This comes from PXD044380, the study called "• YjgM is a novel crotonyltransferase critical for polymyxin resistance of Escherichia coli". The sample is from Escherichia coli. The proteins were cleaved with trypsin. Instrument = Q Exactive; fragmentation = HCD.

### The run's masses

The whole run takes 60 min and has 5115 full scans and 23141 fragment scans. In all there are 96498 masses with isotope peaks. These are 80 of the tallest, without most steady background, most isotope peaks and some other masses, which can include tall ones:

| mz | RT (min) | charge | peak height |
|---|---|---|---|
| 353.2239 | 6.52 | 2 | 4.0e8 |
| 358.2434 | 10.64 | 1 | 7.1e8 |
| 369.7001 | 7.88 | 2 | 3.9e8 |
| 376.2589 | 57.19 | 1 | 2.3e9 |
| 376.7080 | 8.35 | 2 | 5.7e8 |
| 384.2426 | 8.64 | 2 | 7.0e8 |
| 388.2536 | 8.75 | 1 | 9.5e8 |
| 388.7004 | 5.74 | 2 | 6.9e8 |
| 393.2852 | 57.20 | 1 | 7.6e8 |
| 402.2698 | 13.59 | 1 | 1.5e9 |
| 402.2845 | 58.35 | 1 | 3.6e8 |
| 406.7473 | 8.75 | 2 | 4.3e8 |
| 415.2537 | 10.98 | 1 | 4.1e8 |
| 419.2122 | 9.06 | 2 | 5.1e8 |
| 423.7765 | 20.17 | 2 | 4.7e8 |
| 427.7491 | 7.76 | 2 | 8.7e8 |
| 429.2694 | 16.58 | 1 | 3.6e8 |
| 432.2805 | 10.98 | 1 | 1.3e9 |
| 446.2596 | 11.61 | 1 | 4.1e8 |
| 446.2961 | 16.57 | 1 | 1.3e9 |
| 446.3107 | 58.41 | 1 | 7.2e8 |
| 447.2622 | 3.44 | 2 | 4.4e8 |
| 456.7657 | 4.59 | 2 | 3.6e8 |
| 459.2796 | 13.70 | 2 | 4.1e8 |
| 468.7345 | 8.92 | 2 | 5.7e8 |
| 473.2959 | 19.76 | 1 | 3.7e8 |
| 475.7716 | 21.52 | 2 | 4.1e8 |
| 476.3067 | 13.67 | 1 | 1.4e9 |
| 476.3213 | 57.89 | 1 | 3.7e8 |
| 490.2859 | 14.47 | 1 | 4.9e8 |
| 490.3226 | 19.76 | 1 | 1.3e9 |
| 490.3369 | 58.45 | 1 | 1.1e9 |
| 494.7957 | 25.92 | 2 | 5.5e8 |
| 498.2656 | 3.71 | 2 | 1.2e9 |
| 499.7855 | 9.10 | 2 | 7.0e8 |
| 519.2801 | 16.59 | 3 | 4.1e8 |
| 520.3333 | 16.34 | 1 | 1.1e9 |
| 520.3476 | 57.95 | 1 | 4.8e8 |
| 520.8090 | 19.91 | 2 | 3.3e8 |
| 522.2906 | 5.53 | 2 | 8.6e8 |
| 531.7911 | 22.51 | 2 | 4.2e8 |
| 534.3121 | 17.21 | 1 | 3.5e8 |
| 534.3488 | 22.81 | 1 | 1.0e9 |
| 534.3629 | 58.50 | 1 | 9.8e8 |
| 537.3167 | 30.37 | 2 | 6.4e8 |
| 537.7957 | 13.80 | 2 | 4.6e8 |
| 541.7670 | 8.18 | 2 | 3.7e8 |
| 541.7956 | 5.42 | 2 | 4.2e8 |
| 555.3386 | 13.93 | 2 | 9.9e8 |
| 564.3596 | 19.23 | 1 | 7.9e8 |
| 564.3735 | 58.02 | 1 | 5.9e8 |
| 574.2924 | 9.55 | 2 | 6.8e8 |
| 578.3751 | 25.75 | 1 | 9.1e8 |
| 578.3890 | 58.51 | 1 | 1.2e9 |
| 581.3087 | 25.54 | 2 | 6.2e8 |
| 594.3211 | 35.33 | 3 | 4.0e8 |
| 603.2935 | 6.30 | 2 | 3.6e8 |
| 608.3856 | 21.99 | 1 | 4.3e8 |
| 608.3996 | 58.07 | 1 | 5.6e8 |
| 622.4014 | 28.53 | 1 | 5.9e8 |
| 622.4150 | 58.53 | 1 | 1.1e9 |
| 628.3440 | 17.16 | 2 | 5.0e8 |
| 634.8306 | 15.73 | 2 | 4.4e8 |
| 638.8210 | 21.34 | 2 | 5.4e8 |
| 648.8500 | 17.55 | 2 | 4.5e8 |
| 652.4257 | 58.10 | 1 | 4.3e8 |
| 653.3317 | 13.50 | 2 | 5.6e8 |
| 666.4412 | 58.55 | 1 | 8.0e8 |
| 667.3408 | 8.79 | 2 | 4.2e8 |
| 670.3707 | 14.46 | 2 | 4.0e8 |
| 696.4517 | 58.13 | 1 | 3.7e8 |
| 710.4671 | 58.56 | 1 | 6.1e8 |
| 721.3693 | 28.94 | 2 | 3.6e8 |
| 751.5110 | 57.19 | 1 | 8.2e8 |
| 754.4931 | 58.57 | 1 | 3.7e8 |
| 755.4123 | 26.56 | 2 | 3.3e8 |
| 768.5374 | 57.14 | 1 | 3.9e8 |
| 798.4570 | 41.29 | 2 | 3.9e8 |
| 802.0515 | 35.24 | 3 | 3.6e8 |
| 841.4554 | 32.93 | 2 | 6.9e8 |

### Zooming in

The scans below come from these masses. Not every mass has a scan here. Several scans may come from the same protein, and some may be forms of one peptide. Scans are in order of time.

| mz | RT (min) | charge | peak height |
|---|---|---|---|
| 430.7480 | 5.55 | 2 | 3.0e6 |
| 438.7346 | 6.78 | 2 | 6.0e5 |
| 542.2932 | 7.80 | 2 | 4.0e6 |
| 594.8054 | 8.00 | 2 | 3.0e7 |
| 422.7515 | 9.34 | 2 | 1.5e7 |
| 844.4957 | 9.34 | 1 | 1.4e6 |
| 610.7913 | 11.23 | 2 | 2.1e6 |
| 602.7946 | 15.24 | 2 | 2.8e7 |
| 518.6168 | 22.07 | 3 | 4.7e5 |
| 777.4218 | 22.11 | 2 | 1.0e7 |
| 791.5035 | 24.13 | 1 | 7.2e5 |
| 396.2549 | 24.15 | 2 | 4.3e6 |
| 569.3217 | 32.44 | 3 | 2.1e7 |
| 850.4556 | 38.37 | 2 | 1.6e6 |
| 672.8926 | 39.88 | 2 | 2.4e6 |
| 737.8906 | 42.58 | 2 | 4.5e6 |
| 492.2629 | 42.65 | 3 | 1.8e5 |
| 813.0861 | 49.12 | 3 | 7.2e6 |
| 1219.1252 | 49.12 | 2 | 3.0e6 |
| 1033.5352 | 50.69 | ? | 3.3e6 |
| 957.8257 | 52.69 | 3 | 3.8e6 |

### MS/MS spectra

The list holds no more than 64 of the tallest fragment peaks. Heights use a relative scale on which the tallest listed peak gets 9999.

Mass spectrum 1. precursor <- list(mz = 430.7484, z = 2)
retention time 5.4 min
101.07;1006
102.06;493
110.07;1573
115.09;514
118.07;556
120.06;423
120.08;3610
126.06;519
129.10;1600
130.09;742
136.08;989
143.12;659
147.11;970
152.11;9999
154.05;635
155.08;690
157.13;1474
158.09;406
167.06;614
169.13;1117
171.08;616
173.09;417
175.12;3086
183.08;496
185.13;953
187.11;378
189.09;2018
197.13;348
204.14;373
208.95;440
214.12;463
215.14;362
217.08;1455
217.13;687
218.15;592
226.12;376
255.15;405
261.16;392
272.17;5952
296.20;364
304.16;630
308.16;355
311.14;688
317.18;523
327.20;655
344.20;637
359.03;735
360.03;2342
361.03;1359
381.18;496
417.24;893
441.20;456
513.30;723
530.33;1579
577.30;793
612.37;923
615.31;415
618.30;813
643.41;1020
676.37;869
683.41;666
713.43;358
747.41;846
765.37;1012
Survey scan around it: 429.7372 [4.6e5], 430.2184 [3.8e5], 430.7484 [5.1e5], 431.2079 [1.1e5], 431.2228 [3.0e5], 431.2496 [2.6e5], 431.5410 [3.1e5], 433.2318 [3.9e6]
Leading candidate: LAVK[+68.0262]M[+15.9949]SK
Certainty: 90%
Lower-ranked matches: -
Protein: Aspartate ammonia-lyase (aspA, Q8XDS0)
Annotated peaks:
  129.10 y1-H2O
  130.09 y1-NH3
  147.11 y1
  157.13 a2
  185.13 b2
  317.18 y3-CH4SO
  381.18 y3
  513.30 y4-CH4SO
  577.30 y4
  612.37 y5-CH4SO
  676.37 y5
  683.41 y6-CH4SO
  747.41 y6

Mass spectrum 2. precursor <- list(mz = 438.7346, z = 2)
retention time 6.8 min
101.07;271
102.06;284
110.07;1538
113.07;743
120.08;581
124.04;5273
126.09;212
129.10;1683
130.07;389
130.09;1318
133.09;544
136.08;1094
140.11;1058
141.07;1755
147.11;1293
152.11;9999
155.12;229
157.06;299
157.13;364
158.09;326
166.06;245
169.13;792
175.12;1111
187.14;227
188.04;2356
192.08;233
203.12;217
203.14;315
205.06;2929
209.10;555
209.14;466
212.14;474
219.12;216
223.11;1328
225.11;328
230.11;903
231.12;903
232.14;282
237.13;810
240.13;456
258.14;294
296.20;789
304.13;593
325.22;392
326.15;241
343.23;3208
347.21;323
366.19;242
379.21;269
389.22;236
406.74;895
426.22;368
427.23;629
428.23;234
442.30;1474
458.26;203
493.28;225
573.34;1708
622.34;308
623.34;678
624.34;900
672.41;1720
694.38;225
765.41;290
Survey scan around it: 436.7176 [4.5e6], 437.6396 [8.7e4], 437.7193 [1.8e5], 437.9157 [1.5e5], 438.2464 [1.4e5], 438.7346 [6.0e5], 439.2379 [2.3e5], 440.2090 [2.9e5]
Leading candidate: GM[+15.9949]VMVK[+68.0262]K
Certainty: 90%
Lower-ranked matches: -
Protein: Aspartate ammonia-lyase (aspA, Q8XDS0)
Annotated peaks:
  129.10 y1-H2O
  130.09 y1-NH3
  141.07 b2-CH4SO
  147.11 y1
  205.06 b2
  240.13 b3-CH4SO
  304.13 b3
  325.22 y2-H2O
  343.23 y2
  406.74 precursor-CH4SO^2
  442.30 y3
  573.34 y4
  672.41 y5

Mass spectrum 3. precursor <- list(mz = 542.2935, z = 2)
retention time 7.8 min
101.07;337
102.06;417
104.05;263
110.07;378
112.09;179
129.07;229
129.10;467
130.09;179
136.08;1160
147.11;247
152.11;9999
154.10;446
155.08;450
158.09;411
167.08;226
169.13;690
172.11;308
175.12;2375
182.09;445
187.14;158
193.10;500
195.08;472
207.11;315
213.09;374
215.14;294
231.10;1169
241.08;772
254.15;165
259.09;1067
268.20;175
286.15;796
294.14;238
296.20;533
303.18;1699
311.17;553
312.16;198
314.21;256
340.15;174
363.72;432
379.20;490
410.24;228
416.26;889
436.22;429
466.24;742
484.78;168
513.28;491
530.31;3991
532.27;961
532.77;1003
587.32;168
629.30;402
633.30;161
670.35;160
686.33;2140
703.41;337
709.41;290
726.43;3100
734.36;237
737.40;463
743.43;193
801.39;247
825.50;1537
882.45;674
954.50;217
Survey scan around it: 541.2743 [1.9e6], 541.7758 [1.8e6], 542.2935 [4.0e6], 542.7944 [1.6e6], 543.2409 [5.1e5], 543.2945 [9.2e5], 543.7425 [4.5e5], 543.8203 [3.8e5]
Leading candidate: EEVK[+68.0262]NIQR
Certainty: 99%
Lower-ranked matches: -
Protein: Aspartate ammonia-lyase (aspA, Q8XDS0)
Annotated peaks:
  101.07 imm. Q
  102.06 a1
  112.09 imm. R-NH3
  158.09 y1-NH3
  175.12 y1
  231.10 a2
  241.08 b2-H2O
  259.09 b2
  286.15 y2-NH3
  303.18 y2
  340.15 b3-H2O
  363.72 y5^2
  410.24 internal VK[+68.0262]N
  416.26 y3
  513.28 y4-NH3
  530.31 y4
  726.43 y5
  825.50 y6

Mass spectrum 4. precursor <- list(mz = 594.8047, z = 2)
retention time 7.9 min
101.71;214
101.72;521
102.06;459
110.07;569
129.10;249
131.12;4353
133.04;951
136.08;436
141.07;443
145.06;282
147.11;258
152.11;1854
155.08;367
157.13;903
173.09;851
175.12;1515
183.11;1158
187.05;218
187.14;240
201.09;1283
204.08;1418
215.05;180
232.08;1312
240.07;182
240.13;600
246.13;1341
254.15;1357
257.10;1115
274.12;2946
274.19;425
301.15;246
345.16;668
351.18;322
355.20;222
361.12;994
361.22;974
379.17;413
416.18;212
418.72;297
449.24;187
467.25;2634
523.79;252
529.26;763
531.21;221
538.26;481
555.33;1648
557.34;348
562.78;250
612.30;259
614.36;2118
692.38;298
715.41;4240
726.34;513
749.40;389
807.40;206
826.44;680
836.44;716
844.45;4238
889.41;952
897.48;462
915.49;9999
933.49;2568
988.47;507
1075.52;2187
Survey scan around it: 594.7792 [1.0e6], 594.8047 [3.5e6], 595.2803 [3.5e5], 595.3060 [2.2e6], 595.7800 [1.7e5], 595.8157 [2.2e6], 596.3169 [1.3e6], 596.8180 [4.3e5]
Leading candidate: IC[+57.0215]AETGK[+68.0262]SVR
Certainty: 99%
Lower-ranked matches: -
Protein: Aspartate ammonia-lyase (aspA, Q8XDS0)
Annotated peaks:
  102.06 imm. E
  133.04 imm. C(cam)
  173.09 internal AE-CO
  175.12 y1
  201.09 internal AE
  204.08 internal C[+57.0215]A-CO
  232.08 internal C[+57.0215]A
  246.13 a2
  254.15 internal GK[+68.0262]
  274.12 b2
  274.19 y2
  345.16 b3
  355.20 internal TGK[+68.0262]
  361.12 internal C[+57.0215]AE
  361.22 y3
  449.24 y8-H2O^2
  529.26 y9-H2O^2
  538.26 y9^2
  557.34 y4
  614.36 y5
  715.41 y6
  826.44 y7-H2O
  844.45 y7
  897.48 y8-H2O
  915.49 y8
  1075.52 y9

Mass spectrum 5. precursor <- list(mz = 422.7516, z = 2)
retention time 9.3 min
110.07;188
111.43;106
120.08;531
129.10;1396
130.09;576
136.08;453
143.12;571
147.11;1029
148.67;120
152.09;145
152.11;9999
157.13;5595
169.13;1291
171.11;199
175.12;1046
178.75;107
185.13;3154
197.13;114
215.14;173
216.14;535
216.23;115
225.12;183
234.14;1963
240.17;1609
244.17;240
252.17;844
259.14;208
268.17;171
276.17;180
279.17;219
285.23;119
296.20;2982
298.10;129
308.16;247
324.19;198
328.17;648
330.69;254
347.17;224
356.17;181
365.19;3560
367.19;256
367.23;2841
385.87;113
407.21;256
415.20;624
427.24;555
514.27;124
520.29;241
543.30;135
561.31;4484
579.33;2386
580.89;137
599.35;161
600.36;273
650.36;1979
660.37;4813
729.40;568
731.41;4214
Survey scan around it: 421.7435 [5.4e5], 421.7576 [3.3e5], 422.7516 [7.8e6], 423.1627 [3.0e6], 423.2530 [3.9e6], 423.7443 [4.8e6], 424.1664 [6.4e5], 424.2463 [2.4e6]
Against scan 1, the neutral mass is about 15.99 Da lighter. Recurring here: that scan's b2 and y1. Moved by the same mass: scan 1's y3 to 365.19, y4 to 561.31, y5 to 660.37, y6 to 731.41.
Leading candidate: LAVK[+68.0262]MSK
Certainty: 99%
Lower-ranked matches: -
Protein: Aspartate ammonia-lyase (aspA, Q8XDS0)
Annotated peaks:
  129.10 y1-H2O
  130.09 y1-NH3
  143.12 internal AV-CO
  147.11 y1
  157.13 a2
  171.11 internal AV
  185.13 b2
  216.14 y2-H2O
  234.14 y2
  296.20 internal VK[+68.0262]
  328.17 internal K[+68.0262]M
  330.69 y5^2
  347.17 y3-H2O
  365.19 y3
  367.23 internal AVK[+68.0262]
  415.20 internal K[+68.0262]MS
  427.24 internal VK[+68.0262]M
  514.27 internal VK[+68.0262]MS
  543.30 y4-H2O
  561.31 y4
  660.37 y5
  731.41 y6

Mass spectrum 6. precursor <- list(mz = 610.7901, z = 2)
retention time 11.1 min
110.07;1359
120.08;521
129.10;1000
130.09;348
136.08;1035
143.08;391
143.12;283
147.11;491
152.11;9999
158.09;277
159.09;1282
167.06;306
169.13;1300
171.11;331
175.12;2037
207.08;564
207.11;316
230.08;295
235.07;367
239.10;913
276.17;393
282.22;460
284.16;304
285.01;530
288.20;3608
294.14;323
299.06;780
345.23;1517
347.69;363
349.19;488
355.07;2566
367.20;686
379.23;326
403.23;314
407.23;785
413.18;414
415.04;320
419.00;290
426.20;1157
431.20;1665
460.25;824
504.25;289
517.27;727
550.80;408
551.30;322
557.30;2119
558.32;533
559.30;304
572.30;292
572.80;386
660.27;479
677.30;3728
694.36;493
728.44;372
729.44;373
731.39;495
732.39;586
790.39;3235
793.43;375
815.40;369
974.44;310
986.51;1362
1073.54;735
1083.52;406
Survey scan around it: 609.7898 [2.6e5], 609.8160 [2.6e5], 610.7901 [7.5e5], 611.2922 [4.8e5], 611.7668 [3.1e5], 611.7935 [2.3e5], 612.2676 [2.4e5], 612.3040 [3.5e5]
Leading candidate: M[+15.9949]SK[+68.0262]IC[+57.0215]NDLR
Certainty: 99%
Lower-ranked matches: -
Protein: Aspartate ammonia-lyase (aspA, Q8XDS0)
Annotated peaks:
  158.09 y1-NH3
  175.12 y1
  207.08 a2
  235.07 b2
  288.20 y2
  367.20 b3-CH4SO
  403.23 y3
  413.18 b3-H2O
  431.20 b3
  517.27 y4
  660.27 y5-NH3
  677.30 y5
  790.39 y6
  986.51 y7
  1073.54 y8

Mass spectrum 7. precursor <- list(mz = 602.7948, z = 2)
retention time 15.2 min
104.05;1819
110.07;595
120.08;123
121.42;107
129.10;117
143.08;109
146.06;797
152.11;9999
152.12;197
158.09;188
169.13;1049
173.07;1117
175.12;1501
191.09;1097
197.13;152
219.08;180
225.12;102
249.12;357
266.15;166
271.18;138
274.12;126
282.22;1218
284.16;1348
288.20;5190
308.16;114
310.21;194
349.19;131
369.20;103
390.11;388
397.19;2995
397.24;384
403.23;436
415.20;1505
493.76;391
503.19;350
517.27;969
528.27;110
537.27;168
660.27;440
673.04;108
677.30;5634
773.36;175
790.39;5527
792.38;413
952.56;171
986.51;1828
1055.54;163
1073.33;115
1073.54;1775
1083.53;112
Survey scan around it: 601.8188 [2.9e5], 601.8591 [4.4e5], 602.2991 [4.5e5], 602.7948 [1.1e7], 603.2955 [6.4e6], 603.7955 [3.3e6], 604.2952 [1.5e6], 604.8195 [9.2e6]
Relative to scan 6, this peptide measures about 15.99 Da lighter. Shared peaks include scan 6's y1, y2, y3, y4, y5, y6, y7 and y8. Shifted by that mass: that scan's b2 to 219.08, b3 to 415.20.
Leading candidate: MSK[+68.0262]IC[+57.0215]NDLR
Certainty: 99%
Lower-ranked matches: -
Protein: Aspartate ammonia-lyase (aspA, Q8XDS0)
Annotated peaks:
  104.05 imm. M
  158.09 y1-NH3
  175.12 y1
  191.09 a2
  219.08 b2
  266.15 internal SK[+68.0262]-H2O
  271.18 y2-NH3
  274.12 internal IC[+57.0215]
  282.22 internal K[+68.0262]I-CO
  284.16 internal SK[+68.0262]
  288.20 y2
  310.21 internal K[+68.0262]I
  390.11 internal C[+57.0215]ND
  397.19 b3-H2O
  397.24 internal SK[+68.0262]I
  403.23 y3
  415.20 b3
  493.76 y7^2
  503.19 internal IC[+57.0215]ND
  517.27 y4
  528.27 y8-H2O^2
  537.27 y8^2
  660.27 y5-NH3
  677.30 y5
  773.36 y6-NH3
  790.39 y6
  986.51 y7
  1055.54 y8-H2O
  1073.54 y8

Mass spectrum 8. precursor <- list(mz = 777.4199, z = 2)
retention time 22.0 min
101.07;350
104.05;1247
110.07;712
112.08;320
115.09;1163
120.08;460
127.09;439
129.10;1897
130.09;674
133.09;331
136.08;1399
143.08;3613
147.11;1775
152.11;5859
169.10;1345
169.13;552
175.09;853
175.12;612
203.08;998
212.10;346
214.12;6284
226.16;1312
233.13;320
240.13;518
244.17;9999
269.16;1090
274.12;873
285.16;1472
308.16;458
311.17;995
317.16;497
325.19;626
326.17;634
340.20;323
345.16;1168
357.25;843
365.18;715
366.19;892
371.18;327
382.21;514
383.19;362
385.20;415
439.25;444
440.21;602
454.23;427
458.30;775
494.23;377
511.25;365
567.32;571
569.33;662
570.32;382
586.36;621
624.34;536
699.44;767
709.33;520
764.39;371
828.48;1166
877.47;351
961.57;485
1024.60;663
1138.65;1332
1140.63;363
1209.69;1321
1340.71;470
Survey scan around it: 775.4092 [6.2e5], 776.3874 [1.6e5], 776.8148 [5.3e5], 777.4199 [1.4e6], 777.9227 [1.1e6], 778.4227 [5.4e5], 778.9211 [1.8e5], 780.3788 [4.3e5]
Leading candidate: AAAMANK[+68.0262]ELQTIPK
Certainty: 99%
Lower-ranked matches: -
Protein: Aspartate ammonia-lyase (aspA, Q8XDS0)
Annotated peaks:
  101.07 imm. Q
  104.05 imm. M
  115.09 a2
  129.10 y1-H2O
  130.09 y1-NH3
  143.08 b2
  147.11 y1
  175.09 internal AM-CO
  203.08 internal AM
  214.12 b3
  226.16 y2-H2O
  244.17 y2
  274.12 internal AAM
  308.16 internal K[+68.0262]E-H2O
  311.17 internal NK[+68.0262]
  317.16 a4
  326.17 internal K[+68.0262]E
  345.16 b4
  357.25 y3
  439.25 internal K[+68.0262]EL
  440.21 internal NK[+68.0262]E
  458.30 y4
  511.25 internal ANK[+68.0262]E
  569.33 y5-NH3
  586.36 y5
  699.44 y6
  709.33 b7-NH3
  828.48 y7
  1024.60 y8
  1138.65 y9
  1209.69 y10

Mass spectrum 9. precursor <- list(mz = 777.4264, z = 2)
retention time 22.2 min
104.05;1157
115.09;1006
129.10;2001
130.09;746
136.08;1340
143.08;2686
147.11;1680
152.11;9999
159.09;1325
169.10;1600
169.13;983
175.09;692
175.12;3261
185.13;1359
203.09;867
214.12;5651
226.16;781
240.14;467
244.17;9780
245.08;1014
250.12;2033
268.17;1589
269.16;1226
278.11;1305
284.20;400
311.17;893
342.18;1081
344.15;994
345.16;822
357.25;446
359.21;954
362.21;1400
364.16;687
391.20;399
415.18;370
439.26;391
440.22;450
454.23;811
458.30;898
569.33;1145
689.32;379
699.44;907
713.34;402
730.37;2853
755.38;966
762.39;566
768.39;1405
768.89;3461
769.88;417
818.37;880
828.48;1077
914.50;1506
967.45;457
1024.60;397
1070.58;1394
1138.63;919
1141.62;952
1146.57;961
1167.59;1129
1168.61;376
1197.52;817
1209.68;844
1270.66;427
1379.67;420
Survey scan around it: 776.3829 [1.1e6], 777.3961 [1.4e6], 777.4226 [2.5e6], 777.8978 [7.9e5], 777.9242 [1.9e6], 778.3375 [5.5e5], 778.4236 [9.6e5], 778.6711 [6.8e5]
Same precursor as scan 8 and at about the same time. Shared peaks include scan 8's y2, y3, y4, y6, y7, y8, y9 and y10.
Leading candidate: AAAMANK[+68.0262]ELQTIPK
Certainty: 90%
Lower-ranked matches: -
Protein: Aspartate ammonia-lyase (aspA, Q8XDS0)
Annotated peaks:
  104.05 imm. M
  115.09 a2
  129.10 y1-H2O
  130.09 y1-NH3
  143.08 b2
  147.11 y1
  214.12 b3
  226.16 y2-H2O
  244.17 y2
  345.16 b4
  357.25 y3
  439.26 internal K[+68.0262]EL
  440.22 internal NK[+68.0262]E
  458.30 y4
  569.33 y5-NH3
  699.44 y6
  828.48 y7
  1024.60 y8
  1138.63 y9
  1209.68 y10

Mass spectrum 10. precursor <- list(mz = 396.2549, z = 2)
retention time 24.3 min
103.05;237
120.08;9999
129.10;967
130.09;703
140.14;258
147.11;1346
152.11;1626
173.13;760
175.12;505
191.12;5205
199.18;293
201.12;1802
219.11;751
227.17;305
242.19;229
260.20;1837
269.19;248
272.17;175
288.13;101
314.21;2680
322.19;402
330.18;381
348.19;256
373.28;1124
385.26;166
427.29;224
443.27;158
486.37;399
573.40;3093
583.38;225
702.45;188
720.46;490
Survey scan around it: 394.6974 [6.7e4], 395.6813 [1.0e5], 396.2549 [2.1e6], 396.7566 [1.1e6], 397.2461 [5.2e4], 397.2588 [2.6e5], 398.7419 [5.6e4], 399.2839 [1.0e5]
Leading candidate: AFSILLK
Certainty: 99%
Lower-ranked matches: -
Protein: Aspartate ammonia-lyase (aspA, Q8XDS0)
Annotated peaks:
  120.08 imm. F
  129.10 y1-H2O
  130.09 y1-NH3
  147.11 y1
  173.13 internal SI-CO
  191.12 a2
  199.18 internal IL-CO
  201.12 internal SI
  219.11 b2
  227.17 internal IL
  242.19 y2-H2O
  260.20 y2
  288.13 b3-H2O
  314.21 internal SIL
  330.18 internal FSI-H2O
  348.19 internal FSI
  373.28 y3
  427.29 internal SILL
  486.37 y4
  573.40 y5
  702.45 y6-H2O
  720.46 y6

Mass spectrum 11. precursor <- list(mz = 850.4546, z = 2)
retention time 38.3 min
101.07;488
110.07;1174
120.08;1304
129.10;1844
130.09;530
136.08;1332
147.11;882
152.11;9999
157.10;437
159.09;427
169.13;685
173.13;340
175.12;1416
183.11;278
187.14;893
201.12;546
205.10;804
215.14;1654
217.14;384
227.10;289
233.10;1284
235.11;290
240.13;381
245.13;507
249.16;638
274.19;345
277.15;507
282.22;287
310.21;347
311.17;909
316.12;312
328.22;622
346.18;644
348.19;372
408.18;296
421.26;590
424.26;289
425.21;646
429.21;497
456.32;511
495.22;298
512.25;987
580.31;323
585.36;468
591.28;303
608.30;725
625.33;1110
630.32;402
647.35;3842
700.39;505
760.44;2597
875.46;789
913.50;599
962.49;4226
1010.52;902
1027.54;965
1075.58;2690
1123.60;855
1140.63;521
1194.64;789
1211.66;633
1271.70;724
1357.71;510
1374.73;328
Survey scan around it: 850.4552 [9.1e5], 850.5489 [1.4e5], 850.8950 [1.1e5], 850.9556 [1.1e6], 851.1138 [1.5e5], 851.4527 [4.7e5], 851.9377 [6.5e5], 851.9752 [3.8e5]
Leading candidate: ISNNK[+68.0262]ISDIPEFVR
Certainty: 90%
Lower-ranked matches: -
Protein: Aspartate ammonia-lyase (aspA, Q8XDS0)
Annotated peaks:
  120.08 imm. F
  173.13 a2
  175.12 y1
  183.11 b2-H2O
  201.12 b2
  274.19 y2
  421.26 y3
  425.21 internal NNK[+68.0262]
  429.21 b4
  512.25 internal SNNK[+68.0262]
  608.30 b5-NH3
  625.33 b5
  630.32 y5-NH3
  647.35 y5
  760.44 y6
  875.46 y7
  962.49 y8
  1075.58 y9
  1271.70 y10

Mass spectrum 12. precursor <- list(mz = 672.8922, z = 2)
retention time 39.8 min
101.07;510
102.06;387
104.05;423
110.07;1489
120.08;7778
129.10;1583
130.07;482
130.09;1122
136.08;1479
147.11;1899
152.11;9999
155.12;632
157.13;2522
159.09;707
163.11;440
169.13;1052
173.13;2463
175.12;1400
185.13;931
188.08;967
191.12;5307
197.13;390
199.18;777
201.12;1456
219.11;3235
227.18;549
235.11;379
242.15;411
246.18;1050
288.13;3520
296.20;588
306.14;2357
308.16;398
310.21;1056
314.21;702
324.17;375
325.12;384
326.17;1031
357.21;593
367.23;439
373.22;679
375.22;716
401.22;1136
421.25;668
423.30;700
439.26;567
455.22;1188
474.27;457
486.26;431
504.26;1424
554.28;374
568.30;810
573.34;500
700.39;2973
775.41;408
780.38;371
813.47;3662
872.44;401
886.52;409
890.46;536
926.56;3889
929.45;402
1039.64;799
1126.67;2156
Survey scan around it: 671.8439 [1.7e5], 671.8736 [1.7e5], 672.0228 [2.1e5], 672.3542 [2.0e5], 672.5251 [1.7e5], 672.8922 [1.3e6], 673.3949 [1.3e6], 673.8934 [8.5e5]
Compared with scan 10, this peptide measures about 553.27 Da heavier. Shared peaks include that scan's b2 and y1. Moved by the same mass: that scan's y2 to 813.47 (y6 here), y3 to 926.56 (y7 here), y4 to 1039.64 (y8 here), y5 to 1126.67 (y9 here).
Leading candidate: AFSILLK[+68.0262]EEVK
Certainty: 99%
Lower-ranked matches: -
Protein: Aspartate ammonia-lyase (aspA, Q8XDS0)
Annotated peaks:
  102.06 imm. E
  120.08 imm. F
  129.10 y1-H2O
  130.09 y1-NH3
  147.11 y1
  173.13 internal SI-CO
  191.12 a2
  199.18 internal IL-CO
  201.12 internal SI
  219.11 b2
  227.18 internal IL
  235.11 internal FS
  246.18 y2
  288.13 b3-H2O
  296.20 internal SIL-H2O
  306.14 b3
  308.16 internal K[+68.0262]E-H2O
  310.21 internal LK[+68.0262]
  314.21 internal SIL
  326.17 internal K[+68.0262]E
  357.21 y3-H2O
  375.22 y3
  401.22 b4-H2O
  421.25 internal LK[+68.0262]E-H2O
  423.30 internal LLK[+68.0262]
  439.26 internal LK[+68.0262]E
  455.22 internal K[+68.0262]EE
  486.26 y4-H2O
  504.26 y4
  554.28 internal K[+68.0262]EEV
  568.30 internal LK[+68.0262]EE
  700.39 y5
  813.47 y6
  926.56 y7
  1039.64 y8
  1126.67 y9

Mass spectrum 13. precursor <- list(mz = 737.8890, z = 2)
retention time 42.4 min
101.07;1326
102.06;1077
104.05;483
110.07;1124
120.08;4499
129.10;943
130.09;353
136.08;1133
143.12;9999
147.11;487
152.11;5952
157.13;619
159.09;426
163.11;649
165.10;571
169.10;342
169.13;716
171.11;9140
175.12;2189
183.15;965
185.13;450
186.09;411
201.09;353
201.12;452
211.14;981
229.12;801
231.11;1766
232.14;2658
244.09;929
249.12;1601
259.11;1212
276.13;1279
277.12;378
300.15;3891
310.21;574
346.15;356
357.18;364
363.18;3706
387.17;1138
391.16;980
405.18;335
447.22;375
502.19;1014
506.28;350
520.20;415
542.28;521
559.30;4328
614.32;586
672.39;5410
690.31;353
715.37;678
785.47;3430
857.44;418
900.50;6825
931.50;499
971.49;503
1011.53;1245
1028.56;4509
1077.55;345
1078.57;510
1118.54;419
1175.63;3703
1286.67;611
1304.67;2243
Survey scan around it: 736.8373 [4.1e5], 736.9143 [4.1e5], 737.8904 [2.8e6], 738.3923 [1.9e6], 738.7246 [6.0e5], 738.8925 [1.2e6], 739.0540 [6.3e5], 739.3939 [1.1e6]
Leading candidate: AVEFQDILK[+68.0262]MGR
Certainty: 99%
Lower-ranked matches: -
Protein: Aspartate ammonia-lyase (aspA, Q8XDS0)
Annotated peaks:
  101.07 imm. Q
  102.06 imm. E
  104.05 imm. M
  120.08 imm. F
  143.12 a2
  171.11 b2
  175.12 y1
  201.12 internal VE-CO
  229.12 internal VE
  232.14 y2
  244.09 internal QD
  249.12 internal EF-CO
  259.11 internal EF-H2O
  276.13 internal FQ
  277.12 internal EF
  300.15 b3
  310.21 internal LK[+68.0262]
  346.15 y3-NH3
  357.18 internal QDI
  363.18 y3
  387.17 internal EFQ-H2O
  391.16 internal FQD
  405.18 internal EFQ
  447.22 b4
  520.20 internal EFQD
  542.28 y4-NH3
  559.30 y4
  672.39 y5
  690.31 b6
  785.47 y6
  900.50 y7
  1011.53 y8-NH3
  1028.56 y8
  1175.63 y9
  1286.67 y10-H2O
  1304.67 y10

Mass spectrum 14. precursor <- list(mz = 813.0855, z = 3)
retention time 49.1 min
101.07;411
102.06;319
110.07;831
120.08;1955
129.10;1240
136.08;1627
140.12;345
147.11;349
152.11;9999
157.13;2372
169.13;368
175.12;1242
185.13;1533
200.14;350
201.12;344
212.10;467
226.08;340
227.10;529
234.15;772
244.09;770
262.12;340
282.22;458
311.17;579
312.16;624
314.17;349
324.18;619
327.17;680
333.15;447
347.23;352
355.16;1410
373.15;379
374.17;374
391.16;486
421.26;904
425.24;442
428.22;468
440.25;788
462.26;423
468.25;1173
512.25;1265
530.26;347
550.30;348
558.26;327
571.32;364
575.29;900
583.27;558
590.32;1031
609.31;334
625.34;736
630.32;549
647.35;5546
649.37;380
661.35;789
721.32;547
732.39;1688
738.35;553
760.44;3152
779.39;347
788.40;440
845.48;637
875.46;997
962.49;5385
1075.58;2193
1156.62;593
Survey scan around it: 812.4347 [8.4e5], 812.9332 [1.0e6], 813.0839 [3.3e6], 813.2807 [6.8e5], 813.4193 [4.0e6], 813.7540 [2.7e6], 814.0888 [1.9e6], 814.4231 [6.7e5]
Against scan 11, this peptide measures about 737.34 Da heavier. Recurring here: scan 11's y1, y3, y5, y6, y7, y8 and y9.
Leading candidate: AIENFYISNNK[+68.0262]ISDIPEFVR
Certainty: 99%
Lower-ranked matches: -
Protein: Aspartate ammonia-lyase (aspA, Q8XDS0)
Annotated peaks:
  102.06 imm. E
  120.08 imm. F
  136.08 imm. Y
  157.13 a2
  175.12 y1
  185.13 b2
  201.12 internal IS
  226.08 internal EN-H2O
  227.10 internal PE
  244.09 internal EN
  262.12 internal NF
  311.17 internal NK[+68.0262]
  314.17 b3
  324.18 y5^2
  373.15 internal ENF-H2O
  374.17 internal PEF
  391.16 internal ENF
  421.26 y3
  428.22 b4
  512.25 internal SNNK[+68.0262]
  550.30 y4
  558.26 b5-NH3
  575.29 b5
  630.32 y5-NH3
  647.35 y5
  721.32 b6-NH3
  738.35 b6
  760.44 y6
  875.46 y7
  962.49 y8
  1075.58 y9

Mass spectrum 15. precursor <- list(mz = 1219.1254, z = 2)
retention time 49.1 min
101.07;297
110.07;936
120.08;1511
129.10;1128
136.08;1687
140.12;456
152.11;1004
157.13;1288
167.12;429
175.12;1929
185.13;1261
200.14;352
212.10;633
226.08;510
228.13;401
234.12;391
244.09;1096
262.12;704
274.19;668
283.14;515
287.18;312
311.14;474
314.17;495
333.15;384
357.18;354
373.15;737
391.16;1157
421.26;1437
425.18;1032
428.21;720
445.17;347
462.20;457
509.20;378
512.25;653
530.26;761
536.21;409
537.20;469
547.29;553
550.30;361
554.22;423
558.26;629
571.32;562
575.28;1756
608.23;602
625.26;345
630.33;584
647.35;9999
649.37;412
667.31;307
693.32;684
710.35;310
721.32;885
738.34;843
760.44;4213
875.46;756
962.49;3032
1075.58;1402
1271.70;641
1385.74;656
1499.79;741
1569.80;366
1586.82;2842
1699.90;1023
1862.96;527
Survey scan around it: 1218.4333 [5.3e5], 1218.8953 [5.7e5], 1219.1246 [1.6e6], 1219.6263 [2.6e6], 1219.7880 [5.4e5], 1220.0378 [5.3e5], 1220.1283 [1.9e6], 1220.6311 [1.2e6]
Same neutral mass as scan 14, in a different charge state and at about the same time. Shared peaks include scan 14's y1, y3, y4, y5, y6, y7, y8 and y9.
Leading candidate: AIENFYISNNK[+68.0262]ISDIPEFVR
Certainty: 99%
Lower-ranked matches: -
Protein: Aspartate ammonia-lyase (aspA, Q8XDS0)
Annotated peaks:
  120.08 imm. F
  136.08 imm. Y
  157.13 a2
  167.12 b2-H2O
  175.12 y1
  185.13 b2
  226.08 internal EN-H2O
  234.12 internal NF-CO
  244.09 internal EN
  262.12 internal NF
  274.19 y2
  283.14 internal FY-CO
  311.14 internal FY
  314.17 b3
  357.18 internal IEN
  373.15 internal ENF-H2O
  391.16 internal ENF
  421.26 y3
  428.21 b4
  512.25 internal SNNK[+68.0262]
  550.30 y4
  554.22 internal ENFY
  558.26 b5-NH3
  575.28 b5
  630.33 y5-NH3
  647.35 y5
  710.35 a6
  721.32 b6-NH3
  738.34 b6
  760.44 y6
  875.46 y7
  962.49 y8
  1075.58 y9
  1271.70 y10
  1385.74 y11
  1499.79 y12
  1569.80 y13-NH3
  1586.82 y13
  1699.90 y14
  1862.96 y15

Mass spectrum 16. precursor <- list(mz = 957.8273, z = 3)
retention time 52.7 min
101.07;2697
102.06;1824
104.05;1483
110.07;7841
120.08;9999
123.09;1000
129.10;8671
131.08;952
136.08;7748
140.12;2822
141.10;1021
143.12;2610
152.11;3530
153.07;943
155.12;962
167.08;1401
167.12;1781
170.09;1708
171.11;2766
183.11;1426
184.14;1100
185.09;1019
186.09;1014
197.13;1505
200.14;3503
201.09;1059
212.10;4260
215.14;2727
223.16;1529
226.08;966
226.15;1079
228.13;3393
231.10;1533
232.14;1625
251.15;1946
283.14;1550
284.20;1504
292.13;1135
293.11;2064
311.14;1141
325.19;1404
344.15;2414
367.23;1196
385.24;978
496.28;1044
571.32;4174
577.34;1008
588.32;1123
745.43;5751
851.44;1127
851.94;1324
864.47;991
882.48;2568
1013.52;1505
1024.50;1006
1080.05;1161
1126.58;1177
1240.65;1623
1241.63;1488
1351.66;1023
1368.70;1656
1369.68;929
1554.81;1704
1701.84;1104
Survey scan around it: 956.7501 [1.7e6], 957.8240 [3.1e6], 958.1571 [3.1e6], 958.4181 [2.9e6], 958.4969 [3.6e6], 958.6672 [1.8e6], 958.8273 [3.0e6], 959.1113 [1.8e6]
Leading candidate: GLLTEAELDDIFSVQNLMHPAYK[+68.0262]AK
Certainty: 90%
Lower-ranked matches: -
Protein: Aspartate ammonia-lyase (aspA, Q8XDS0)
Annotated peaks:
  101.07 imm. Q
  102.06 imm. E
  104.05 imm. M
  110.07 imm. H
  120.08 imm. F
  129.10 y1-H2O
  136.08 imm. Y
  143.12 a2
  171.11 b2
  200.14 y2-H2O
  284.20 b3
  344.15 internal LDD
  367.23 b4-H2O
  385.24 b4
  496.28 b5-H2O
  577.34 y4
  745.43 y6
  851.44 y14^2
  851.94 y14^2 13C
  882.48 y7
  1013.52 y8
  1240.65 y10
  1351.66 y11-NH3
  1368.70 y11
  1554.81 y13

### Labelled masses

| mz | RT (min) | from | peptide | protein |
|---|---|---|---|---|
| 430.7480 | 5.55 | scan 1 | LAVK[+68.0262]M[+15.9949]SK | aspA |
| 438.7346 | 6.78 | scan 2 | GM[+15.9949]VMVK[+68.0262]K | aspA |
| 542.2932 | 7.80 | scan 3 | EEVK[+68.0262]NIQR | aspA |
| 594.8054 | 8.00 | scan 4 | IC[+57.0215]AETGK[+68.0262]SVR | aspA |
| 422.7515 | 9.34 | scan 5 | LAVK[+68.0262]MSK | aspA |
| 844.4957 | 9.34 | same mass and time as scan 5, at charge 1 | LAVK[+68.0262]MSK | aspA |
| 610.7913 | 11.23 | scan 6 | M[+15.9949]SK[+68.0262]IC[+57.0215]NDLR | aspA |
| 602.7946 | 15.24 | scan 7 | MSK[+68.0262]IC[+57.0215]NDLR | aspA |
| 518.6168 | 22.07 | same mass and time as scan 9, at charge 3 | AAAMANK[+68.0262]ELQTIPK | aspA |
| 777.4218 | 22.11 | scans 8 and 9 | AAAMANK[+68.0262]ELQTIPK | aspA |
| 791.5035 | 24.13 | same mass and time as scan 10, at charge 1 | AFSILLK | aspA |
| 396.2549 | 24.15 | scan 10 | AFSILLK | aspA |
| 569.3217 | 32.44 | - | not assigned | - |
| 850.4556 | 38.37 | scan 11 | ISNNK[+68.0262]ISDIPEFVR | aspA |
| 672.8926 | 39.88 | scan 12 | AFSILLK[+68.0262]EEVK | aspA |
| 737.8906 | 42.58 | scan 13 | AVEFQDILK[+68.0262]MGR | aspA |
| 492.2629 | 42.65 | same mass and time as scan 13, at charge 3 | AVEFQDILK[+68.0262]MGR | aspA |
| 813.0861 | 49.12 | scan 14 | AIENFYISNNK[+68.0262]ISDIPEFVR | aspA |
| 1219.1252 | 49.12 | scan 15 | AIENFYISNNK[+68.0262]ISDIPEFVR | aspA |
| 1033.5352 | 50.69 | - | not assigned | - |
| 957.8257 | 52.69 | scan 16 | GLLTEAELDDIFSVQNLMHPAYK[+68.0262]AK | aspA |

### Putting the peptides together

- Scans 1, 2, 3, 4, 5, 6, 7, 8, 9, 10, 11, 12, 13, 14, 15 and 16: 12 peptides of Aspartate ammonia-lyase (aspA, Q8XDS0). These scans cover residues 30-70, 178-189, 206-220, 287-299, 430-439 and 446-470 of its 478 residues.